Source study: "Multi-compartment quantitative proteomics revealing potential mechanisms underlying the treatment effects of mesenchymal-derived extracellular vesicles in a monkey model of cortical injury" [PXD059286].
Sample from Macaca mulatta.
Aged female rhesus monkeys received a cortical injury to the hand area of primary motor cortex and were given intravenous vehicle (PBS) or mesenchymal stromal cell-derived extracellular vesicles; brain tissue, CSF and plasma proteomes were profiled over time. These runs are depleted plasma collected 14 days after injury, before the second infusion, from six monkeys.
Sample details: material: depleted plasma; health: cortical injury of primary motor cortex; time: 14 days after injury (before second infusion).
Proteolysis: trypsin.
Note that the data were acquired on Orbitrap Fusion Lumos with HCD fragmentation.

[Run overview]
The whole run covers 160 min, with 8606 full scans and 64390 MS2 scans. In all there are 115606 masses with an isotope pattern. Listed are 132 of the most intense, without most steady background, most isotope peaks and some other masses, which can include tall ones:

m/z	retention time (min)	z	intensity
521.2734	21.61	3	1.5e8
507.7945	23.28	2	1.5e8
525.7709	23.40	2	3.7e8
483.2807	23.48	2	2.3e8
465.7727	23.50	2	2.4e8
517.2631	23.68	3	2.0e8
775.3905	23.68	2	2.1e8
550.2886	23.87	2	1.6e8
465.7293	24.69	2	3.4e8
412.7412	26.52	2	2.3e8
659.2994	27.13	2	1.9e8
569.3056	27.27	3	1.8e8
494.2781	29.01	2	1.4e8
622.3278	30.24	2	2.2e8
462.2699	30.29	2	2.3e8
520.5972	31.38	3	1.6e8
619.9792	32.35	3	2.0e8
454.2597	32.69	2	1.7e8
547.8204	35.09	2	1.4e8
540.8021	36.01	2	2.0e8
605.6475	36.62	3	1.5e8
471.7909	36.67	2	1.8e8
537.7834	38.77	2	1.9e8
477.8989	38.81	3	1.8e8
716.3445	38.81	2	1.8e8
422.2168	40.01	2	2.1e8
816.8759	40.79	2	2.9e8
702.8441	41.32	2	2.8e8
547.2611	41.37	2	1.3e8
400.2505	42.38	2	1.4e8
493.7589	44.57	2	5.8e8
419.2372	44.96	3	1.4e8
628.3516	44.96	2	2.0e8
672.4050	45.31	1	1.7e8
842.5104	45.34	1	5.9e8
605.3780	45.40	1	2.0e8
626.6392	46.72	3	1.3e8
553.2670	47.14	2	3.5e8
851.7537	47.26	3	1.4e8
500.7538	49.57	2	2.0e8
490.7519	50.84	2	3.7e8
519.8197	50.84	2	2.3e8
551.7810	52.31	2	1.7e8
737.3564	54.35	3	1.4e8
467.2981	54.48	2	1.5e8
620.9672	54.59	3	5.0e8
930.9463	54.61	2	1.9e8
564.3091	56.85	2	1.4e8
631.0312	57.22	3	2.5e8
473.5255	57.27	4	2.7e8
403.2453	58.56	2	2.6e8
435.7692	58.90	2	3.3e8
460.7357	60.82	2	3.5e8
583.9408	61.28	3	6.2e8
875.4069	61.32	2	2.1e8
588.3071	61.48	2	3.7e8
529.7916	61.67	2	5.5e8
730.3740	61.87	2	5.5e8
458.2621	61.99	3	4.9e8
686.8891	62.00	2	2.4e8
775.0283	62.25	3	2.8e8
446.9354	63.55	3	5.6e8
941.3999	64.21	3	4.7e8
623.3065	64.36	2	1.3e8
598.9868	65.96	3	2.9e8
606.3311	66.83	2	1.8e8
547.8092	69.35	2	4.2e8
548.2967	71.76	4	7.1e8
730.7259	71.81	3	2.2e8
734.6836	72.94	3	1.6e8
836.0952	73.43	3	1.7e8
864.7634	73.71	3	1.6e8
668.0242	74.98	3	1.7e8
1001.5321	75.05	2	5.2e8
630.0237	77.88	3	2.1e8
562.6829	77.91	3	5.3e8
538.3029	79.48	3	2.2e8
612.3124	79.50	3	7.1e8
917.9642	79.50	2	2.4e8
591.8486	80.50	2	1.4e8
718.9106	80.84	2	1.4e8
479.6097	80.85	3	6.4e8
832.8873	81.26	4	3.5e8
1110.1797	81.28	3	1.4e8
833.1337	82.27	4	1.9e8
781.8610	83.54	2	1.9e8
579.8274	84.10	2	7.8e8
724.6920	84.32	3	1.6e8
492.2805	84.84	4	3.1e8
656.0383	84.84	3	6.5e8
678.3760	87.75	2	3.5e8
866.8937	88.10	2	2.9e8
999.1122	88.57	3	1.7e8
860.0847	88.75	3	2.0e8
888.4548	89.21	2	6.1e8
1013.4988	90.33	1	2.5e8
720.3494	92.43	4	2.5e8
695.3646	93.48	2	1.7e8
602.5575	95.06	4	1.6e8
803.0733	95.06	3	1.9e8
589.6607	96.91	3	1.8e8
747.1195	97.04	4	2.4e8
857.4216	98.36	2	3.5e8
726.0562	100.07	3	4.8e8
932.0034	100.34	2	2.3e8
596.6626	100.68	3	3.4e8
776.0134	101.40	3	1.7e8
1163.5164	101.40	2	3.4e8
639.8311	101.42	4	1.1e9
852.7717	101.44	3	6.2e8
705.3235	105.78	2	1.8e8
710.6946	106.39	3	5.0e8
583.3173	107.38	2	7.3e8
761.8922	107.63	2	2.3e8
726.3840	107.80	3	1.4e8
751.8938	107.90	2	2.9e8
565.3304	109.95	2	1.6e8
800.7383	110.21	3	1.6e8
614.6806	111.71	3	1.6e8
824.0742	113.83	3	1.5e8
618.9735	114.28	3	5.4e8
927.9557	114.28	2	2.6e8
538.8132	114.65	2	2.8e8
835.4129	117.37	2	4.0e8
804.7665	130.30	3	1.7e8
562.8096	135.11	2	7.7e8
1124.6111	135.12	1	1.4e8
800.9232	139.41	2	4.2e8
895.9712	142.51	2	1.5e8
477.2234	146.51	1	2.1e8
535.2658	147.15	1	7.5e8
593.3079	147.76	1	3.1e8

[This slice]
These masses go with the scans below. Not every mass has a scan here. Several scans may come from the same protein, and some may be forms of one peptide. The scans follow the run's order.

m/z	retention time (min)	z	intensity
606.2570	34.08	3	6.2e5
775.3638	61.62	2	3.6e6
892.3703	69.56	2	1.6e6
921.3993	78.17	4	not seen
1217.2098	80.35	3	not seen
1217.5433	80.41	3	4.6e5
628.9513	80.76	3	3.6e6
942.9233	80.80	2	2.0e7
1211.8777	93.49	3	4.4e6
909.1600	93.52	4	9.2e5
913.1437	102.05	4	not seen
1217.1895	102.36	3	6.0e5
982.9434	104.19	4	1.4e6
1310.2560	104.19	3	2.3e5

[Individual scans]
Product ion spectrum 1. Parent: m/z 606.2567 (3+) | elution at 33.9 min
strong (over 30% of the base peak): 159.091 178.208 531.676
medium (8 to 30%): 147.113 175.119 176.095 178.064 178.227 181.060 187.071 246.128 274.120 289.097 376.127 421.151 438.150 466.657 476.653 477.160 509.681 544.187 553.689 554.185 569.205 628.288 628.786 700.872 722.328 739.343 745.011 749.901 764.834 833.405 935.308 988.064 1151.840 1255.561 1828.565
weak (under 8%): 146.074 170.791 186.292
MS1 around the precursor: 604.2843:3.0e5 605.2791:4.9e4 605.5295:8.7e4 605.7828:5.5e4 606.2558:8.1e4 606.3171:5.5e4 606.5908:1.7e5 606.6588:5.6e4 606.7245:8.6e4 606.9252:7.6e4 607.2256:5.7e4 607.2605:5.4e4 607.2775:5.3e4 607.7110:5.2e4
Candidate: C(cam)QSWSSM(ox)TPHWHEK, probability 0.90
From: Plasminogen (PLG, P12545)
Matched peaks: y1 at 147.113; Imm-W at 159.091; b2 at 289.097; b3 at 376.127; b4-H2O at 544.187; y10²⁺ at 628.288; y10²⁺ 13C at 628.786; y12²⁺ at 764.834; y6 at 833.405; y10 at 1255.561

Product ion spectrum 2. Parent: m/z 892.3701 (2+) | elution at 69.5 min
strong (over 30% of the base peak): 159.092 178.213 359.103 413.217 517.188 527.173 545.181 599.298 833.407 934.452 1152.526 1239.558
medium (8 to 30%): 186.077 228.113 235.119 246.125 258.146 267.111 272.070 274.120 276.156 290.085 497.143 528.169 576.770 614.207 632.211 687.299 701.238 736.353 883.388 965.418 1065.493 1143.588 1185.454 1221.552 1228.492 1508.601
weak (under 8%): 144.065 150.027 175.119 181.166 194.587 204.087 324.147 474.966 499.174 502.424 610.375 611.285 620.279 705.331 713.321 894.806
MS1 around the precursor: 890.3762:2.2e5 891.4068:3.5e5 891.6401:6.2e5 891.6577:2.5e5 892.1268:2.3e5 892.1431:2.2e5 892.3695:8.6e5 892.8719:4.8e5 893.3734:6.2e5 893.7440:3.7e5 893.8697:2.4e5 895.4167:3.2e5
Candidate: C(cam)Q(-nh3)SWSSMTPHWHEK, probability 0.75 or something unlisted, probability 0.25
From: Plasminogen (PLG, P12545), if the peptide is right
Matched peaks: Imm-W at 159.092; internal PH at 235.119; internal SW-CO at 246.125; y2-H2O at 258.146; internal HE at 267.111; b2 at 272.070; internal SW at 274.120; y2 at 276.156; internal HW at 324.147; b3 at 359.103; y3 at 413.217; a4 at 517.188; b4-H2O at 527.173; b4 at 545.181; y9²⁺ at 576.770; y4 at 599.298; y10-H2O²⁺ at 611.285; b5-H2O at 614.207; y10²⁺ at 620.279; b5 at 632.211; internal PHWHE at 687.299; b6-H2O at 701.238; y11²⁺ at 713.321; y5 at 736.353; y6 at 833.407; y7 at 934.452; y8 at 1065.493; y9 at 1152.526; b10 at 1185.454; y10-H2O at 1221.552; y10 at 1239.558; b12 at 1508.601

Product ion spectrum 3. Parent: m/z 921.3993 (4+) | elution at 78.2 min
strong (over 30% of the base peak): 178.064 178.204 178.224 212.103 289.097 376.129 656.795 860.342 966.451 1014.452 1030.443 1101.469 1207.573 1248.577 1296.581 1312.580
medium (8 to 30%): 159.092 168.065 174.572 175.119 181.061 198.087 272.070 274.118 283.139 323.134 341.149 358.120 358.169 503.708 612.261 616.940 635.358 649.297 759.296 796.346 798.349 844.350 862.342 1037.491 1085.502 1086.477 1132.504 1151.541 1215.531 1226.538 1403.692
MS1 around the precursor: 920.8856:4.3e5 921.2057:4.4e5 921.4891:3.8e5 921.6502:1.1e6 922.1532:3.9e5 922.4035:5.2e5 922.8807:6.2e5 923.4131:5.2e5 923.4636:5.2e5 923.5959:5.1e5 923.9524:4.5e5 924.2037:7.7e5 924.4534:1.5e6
Candidate: C(cam)QSWSSMTPHWHEKTPENFPNAGLTM(ox)NYC(cam)R, probability 0.90
From: Plasminogen (PLG, P12545)
Matched peaks: Imm-W at 159.092; y1 at 175.119; b2-NH3 at 272.070; internal PNA at 283.139; b2 at 289.097; internal PEN-H2O at 323.134; internal PEN at 341.149; b3-H2O at 358.120; b3 at 376.129; y4 at 612.261; y11²⁺ at 656.795; y5 at 759.296; y6-CH4SO at 796.346; y6 at 860.342; y8-CH4SO at 966.451; y8 at 1030.443; y9-CH4SO at 1037.491; y9 at 1101.469; y10 at 1215.531; y11-CH4SO at 1248.577; y11 at 1312.580

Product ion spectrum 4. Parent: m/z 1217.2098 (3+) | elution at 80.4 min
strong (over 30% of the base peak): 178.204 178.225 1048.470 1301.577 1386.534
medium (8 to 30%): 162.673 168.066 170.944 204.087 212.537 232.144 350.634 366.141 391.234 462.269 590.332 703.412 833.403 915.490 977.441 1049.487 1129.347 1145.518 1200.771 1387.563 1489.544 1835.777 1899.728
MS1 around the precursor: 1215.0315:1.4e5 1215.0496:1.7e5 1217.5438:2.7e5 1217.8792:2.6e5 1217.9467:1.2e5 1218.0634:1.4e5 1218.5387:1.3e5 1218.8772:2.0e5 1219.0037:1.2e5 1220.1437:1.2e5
Candidate: KC(cam)SGTEGSVAAPPPVAQLPDAETPSEEDC(cam)M(ox)FGNGK, probability 0.60 or something unlisted, probability 0.40
From: Plasminogen (PLG, P12545), if the peptide is right
Matched peaks: internal PPPV at 391.234; internal PPPVA at 462.269; internal PPPVAQ at 590.332; b10 at 977.441; b11 at 1048.470; b12 at 1145.518; y24²⁺ at 1301.577; y12 at 1386.534; y17 at 1899.728

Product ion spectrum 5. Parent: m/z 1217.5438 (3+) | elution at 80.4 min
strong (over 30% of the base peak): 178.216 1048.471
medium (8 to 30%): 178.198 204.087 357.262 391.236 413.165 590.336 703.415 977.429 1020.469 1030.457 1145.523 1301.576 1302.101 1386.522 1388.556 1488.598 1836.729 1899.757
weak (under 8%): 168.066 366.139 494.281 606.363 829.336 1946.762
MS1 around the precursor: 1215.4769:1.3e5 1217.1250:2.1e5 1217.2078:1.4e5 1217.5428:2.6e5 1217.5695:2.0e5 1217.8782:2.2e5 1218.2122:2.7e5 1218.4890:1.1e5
Candidate: KC(cam)SGTEGSVAAPPPVAQLPDAETPSEEDC(cam)M(ox)FGNGK isolated at M+1, probability 0.60 or something unlisted, probability 0.40
From: Plasminogen (PLG, P12545), if the peptide is right
Matched peaks: internal PPPV at 391.236; internal PDAE at 413.165; internal PPVAQL at 606.363; y7 at 829.336; b10 at 977.429; a11 at 1020.469; b11-H2O at 1030.457; b11 at 1048.471; b12 at 1145.523; y24²⁺ at 1301.576; y12 at 1386.522; y17 at 1899.757

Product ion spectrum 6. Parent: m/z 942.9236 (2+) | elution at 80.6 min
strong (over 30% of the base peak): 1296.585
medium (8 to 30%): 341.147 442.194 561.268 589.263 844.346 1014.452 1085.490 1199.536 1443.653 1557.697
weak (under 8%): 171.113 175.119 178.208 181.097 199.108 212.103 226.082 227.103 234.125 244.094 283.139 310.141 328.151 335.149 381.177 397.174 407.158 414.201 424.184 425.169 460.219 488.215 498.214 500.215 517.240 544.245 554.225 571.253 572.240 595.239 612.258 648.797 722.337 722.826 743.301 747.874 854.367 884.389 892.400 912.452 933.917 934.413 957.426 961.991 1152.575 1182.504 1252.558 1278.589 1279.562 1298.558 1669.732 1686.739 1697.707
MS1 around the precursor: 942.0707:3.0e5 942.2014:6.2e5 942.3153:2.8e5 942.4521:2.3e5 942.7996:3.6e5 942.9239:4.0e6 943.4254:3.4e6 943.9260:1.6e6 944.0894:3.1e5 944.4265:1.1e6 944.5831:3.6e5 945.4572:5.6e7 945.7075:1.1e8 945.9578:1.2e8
Candidate: TPENFPNAGLTMNYC(cam)R, probability 0.99
From: Plasminogen (PLG, P12545)
Matched peaks: a2 at 171.113; y1 at 175.119; b2-H2O at 181.097; b2 at 199.108; internal PN at 212.103; internal EN-H2O at 226.082; internal PE at 227.103; internal EN at 244.094; internal PNA at 283.139; b3-H2O at 310.141; b3 at 328.151; y2 at 335.149; internal PEN at 341.147; a4 at 414.201; b4-H2O at 424.184; b4-NH3 at 425.169; b4 at 442.194; internal PENF at 488.215; y3 at 498.214; a5 at 561.268; b5-H2O at 571.253; b5-NH3 at 572.240; b5 at 589.263; y4 at 612.258; y11²⁺ at 648.797; y12²⁺ at 722.337; y5 at 743.301; y6 at 844.346; b8-NH3 at 854.367; y15²⁺ at 892.400; parent-H2O²⁺ at 933.917; parent-NH3²⁺ at 934.413; y7 at 957.426; y8 at 1014.452; y9 at 1085.490; y10-NH3 at 1182.504; y10 at 1199.536; y11-NH3 at 1279.562; y11 at 1296.585; y12 at 1443.653; y13 at 1557.697; y14 at 1686.739

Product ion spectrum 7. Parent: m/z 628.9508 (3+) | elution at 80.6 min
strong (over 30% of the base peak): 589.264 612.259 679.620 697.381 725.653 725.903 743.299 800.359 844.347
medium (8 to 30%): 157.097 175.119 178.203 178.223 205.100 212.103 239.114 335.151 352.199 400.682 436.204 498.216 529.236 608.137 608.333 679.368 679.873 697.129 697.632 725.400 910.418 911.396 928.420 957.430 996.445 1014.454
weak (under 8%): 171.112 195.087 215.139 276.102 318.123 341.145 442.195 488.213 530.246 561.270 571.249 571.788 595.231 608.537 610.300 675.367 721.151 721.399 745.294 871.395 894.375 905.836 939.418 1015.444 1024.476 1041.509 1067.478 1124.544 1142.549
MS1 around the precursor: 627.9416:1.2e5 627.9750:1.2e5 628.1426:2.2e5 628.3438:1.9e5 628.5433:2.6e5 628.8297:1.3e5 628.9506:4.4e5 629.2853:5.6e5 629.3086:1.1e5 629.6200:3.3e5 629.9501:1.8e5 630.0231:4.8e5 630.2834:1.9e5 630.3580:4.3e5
The same neutral mass as scan 6, at another charge and at about the same time. Shared peaks include that scan's y1, y2, y3, y4, y5, y6, y7 and y8.
Candidate: TPENFPNAGLTMNYC(cam)R, probability 0.95
From: Plasminogen (PLG, P12545)
Matched peaks: a2 at 171.112; y1 at 175.119; internal PN at 212.103; internal LT at 215.139; y2-NH3 at 318.123; y2 at 335.151; internal PEN at 341.145; b4 at 442.195; internal PENF at 488.213; y3 at 498.216; a5 at 561.270; b5-H2O at 571.249; b5 at 589.264; y4-NH3 at 595.231; y4 at 612.259; y5 at 743.299; b7 at 800.359; y6 at 844.347; b8 at 871.395; b9-NH3 at 911.396; b9 at 928.420; y7-H2O at 939.418; y7 at 957.430; y8-H2O at 996.445; y8 at 1014.454; b10-NH3 at 1024.476; b10 at 1041.509; y9-H2O at 1067.478; b11-H2O at 1124.544; b11 at 1142.549

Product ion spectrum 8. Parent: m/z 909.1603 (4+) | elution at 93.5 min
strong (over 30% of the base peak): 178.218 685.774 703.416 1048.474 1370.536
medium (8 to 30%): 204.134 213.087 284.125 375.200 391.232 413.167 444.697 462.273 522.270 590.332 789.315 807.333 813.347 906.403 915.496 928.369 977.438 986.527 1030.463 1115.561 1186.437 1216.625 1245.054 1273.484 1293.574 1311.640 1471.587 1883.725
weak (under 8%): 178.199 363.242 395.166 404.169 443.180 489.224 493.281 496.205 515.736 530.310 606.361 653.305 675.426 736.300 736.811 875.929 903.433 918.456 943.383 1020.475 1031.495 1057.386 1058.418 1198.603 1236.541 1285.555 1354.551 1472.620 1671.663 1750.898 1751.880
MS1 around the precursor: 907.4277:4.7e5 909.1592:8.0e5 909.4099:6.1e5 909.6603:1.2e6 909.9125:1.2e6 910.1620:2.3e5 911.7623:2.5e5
Candidate: KC(cam)SGTEGSVAAPPPVAQLPDAETPSEEDC(cam)MFGNGK, probability 0.99
From: Plasminogen (PLG, P12545)
Matched peaks: y2 at 204.134; internal PD at 213.087; internal PDA at 284.125; y4 at 375.200; internal PPPV at 391.232; b8-H2O²⁺ at 395.166; b8²⁺ at 404.169; internal PDAE at 413.167; internal PSEE at 443.180; b9-H2O²⁺ at 444.697; internal PPPVA at 462.273; b10²⁺ at 489.224; internal PPVAQ at 493.281; b11-H2O²⁺ at 515.736; y5 at 522.270; internal PPPVAQ at 590.332; internal PPVAQL at 606.361; y6 at 653.305; y12²⁺ at 685.774; y13²⁺ at 736.300; b8-H2O at 789.315; b8 at 807.333; y7 at 813.347; b9 at 906.403; y8 at 928.369; b10 at 977.438; a11 at 1020.475; b11-H2O at 1030.463; b11 at 1048.474; y10 at 1186.437; y23-NH3²⁺ at 1236.541; y23²⁺ at 1245.054; y11 at 1273.484; y24²⁺ at 1293.574; y12 at 1370.536; y13 at 1471.587; y15 at 1671.663; b18 at 1750.898; y17 at 1883.725

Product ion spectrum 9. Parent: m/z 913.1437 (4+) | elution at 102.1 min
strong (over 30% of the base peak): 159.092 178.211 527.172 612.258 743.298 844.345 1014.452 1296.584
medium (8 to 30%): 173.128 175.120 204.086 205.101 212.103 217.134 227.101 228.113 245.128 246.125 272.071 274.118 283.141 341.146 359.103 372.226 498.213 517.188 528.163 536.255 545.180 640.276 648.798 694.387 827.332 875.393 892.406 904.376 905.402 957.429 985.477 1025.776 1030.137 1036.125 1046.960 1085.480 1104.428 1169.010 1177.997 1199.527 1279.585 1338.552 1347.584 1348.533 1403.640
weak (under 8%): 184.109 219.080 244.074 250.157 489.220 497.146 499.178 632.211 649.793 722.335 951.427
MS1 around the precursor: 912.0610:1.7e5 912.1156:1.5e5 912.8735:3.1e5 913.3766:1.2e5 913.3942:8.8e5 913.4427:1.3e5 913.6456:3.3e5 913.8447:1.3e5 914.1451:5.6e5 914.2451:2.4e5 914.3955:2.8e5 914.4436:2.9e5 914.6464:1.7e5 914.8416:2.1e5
Compared with scan 6, this peptide measures about 1764.71 Da heavier. Recurring here: scan 6's y7, y8, y9, y10, y11, y11²⁺, y12²⁺ and y15²⁺.
Candidate: C(cam)Q(-nh3)SWSSMTPHWHEKTPENFPNAGLTMNYC(cam)R, probability 0.75 or something unlisted, probability 0.25
From: Plasminogen (PLG, P12545), if the peptide is right
Matched peaks: Imm-W at 159.092; y1 at 175.120; internal PN-CO at 184.109; internal PN at 212.103; internal FP-CO at 217.134; internal SM at 219.080; a2 at 244.074; internal FP at 245.128; internal SW-CO at 246.125; b2 at 272.071; internal SW at 274.118; internal PNA at 283.141; internal PEN at 341.146; b3 at 359.103; y3 at 498.213; a4 at 517.188; b4-H2O at 527.172; b4 at 545.180; y4 at 612.258; b5 at 632.211; y11-NH3²⁺ at 640.276; y11²⁺ at 648.798; y12²⁺ at 722.335; y5 at 743.298; y6 at 844.345; y15²⁺ at 892.406; y7 at 957.429; y8 at 1014.452; y9 at 1085.480; y10 at 1199.527; y11 at 1296.584; b23-NH3²⁺ at 1338.552

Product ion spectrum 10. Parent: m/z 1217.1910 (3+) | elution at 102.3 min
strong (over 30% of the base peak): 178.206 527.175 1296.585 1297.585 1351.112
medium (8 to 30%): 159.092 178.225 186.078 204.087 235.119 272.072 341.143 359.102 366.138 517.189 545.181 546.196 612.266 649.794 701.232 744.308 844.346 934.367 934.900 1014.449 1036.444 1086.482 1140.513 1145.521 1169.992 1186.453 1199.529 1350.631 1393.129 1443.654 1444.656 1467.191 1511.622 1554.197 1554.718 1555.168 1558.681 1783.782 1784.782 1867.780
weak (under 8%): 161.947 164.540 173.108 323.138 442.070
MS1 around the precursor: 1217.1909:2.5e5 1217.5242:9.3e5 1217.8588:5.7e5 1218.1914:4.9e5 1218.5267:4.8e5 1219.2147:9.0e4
Candidate: C(cam)Q(-nh3)SWSSMTPHWHEKTPENFPNAGLTMNYC(cam)R, probability 0.40 or something unlisted, probability 0.60
From: Plasminogen (PLG, P12545), if the peptide is right
Matched peaks: Imm-W at 159.092; b2 at 272.072; internal PEN-H2O at 323.138; internal PEN at 341.143; b3 at 359.102; a4 at 517.189; b4-H2O at 527.175; b4 at 545.181; b6-H2O at 701.232; y6 at 844.346; y8 at 1014.449; y10 at 1199.529; y11 at 1296.585; y11 13C at 1297.585; y12 at 1443.654; y12 13C at 1444.656; y15 at 1783.782; y15 13C at 1784.782

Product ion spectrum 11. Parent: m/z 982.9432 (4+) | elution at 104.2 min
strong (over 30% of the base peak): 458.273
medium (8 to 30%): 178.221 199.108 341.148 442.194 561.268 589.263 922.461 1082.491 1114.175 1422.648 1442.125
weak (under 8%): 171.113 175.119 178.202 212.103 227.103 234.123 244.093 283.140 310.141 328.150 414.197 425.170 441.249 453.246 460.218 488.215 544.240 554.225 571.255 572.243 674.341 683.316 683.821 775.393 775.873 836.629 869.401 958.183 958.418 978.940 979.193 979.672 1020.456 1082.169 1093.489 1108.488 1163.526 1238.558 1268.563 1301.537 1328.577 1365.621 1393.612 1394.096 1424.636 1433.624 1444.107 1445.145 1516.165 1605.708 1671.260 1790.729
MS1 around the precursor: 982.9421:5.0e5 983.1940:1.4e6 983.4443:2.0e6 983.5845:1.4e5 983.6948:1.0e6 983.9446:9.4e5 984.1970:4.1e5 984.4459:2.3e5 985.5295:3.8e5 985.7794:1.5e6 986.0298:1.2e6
Against scan 6, this peptide measures about 2043.91 Da heavier. Recurring here: that scan's b2, b3, b4, b5 and y1.
Candidate: TPENFPNAGLTMNYC(cam)RNPDADKGPWC(cam)FTTDPSVR, probability 0.90
From: Plasminogen (PLG, P12545)
Matched peaks: a2 at 171.113; y1 at 175.119; b2 at 199.108; internal PN at 212.103; internal PE at 227.103; internal EN at 244.093; internal PNA at 283.140; b3-H2O at 310.141; b3 at 328.150; a4 at 414.197; b4-NH3 at 425.170; y4-NH3 at 441.249; b4 at 442.194; internal PNAGL at 453.246; y4 at 458.273; internal LTMN at 460.218; internal PENF at 488.215; a5 at 561.268; b5-H2O at 571.255; b5-NH3 at 572.243; b5 at 589.263; y6 at 674.341; y11²⁺ at 683.316; y11²⁺ 13C at 683.821; y7 at 775.393; y13²⁺ at 775.873; y8 at 922.461; y9 at 1082.491; y29³⁺ at 1114.175; y10 at 1268.563; y22²⁺ at 1328.577; y11 at 1365.621; y23²⁺ at 1394.096; y12 at 1422.648

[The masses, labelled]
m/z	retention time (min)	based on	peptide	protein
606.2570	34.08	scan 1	C(cam)QSWSSM(ox)TPHWHEK	PLG
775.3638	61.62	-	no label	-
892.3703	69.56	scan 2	C(cam)Q(-nh3)SWSSMTPHWHEK (uncertain)	PLG, if the peptide is right
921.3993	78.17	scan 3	C(cam)QSWSSMTPHWHEKTPENFPNAGLTM(ox)NYC(cam)R	PLG
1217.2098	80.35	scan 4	KC(cam)SGTEGSVAAPPPVAQLPDAETPSEEDC(cam)M(ox)FGNGK (uncertain)	PLG, if the peptide is right
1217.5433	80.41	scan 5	KC(cam)SGTEGSVAAPPPVAQLPDAETPSEEDC(cam)M(ox)FGNGK isolated at M+1 (uncertain)	PLG, if the peptide is right
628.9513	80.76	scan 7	TPENFPNAGLTMNYC(cam)R	PLG
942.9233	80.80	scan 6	TPENFPNAGLTMNYC(cam)R	PLG
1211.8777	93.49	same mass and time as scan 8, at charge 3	KC(cam)SGTEGSVAAPPPVAQLPDAETPSEEDC(cam)MFGNGK	PLG
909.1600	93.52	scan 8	KC(cam)SGTEGSVAAPPPVAQLPDAETPSEEDC(cam)MFGNGK	PLG
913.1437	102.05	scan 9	C(cam)Q(-nh3)SWSSMTPHWHEKTPENFPNAGLTMNYC(cam)R (uncertain)	PLG, if the peptide is right
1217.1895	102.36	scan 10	C(cam)Q(-nh3)SWSSMTPHWHEKTPENFPNAGLTMNYC(cam)R (only a guess)	PLG, if the peptide is right
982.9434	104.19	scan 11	TPENFPNAGLTMNYC(cam)RNPDADKGPWC(cam)FTTDPSVR	PLG
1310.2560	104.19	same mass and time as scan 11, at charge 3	TPENFPNAGLTMNYC(cam)RNPDADKGPWC(cam)FTTDPSVR	PLG

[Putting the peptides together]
- Scans 1, 3, 6, 7, 8 and 11: 5 peptides of Plasminogen (PLG, P12545). These scans cover residues 398-445 and 453-487 of its 810 residues. Scans 2, 4, 5, 9 and 10 may belong here too.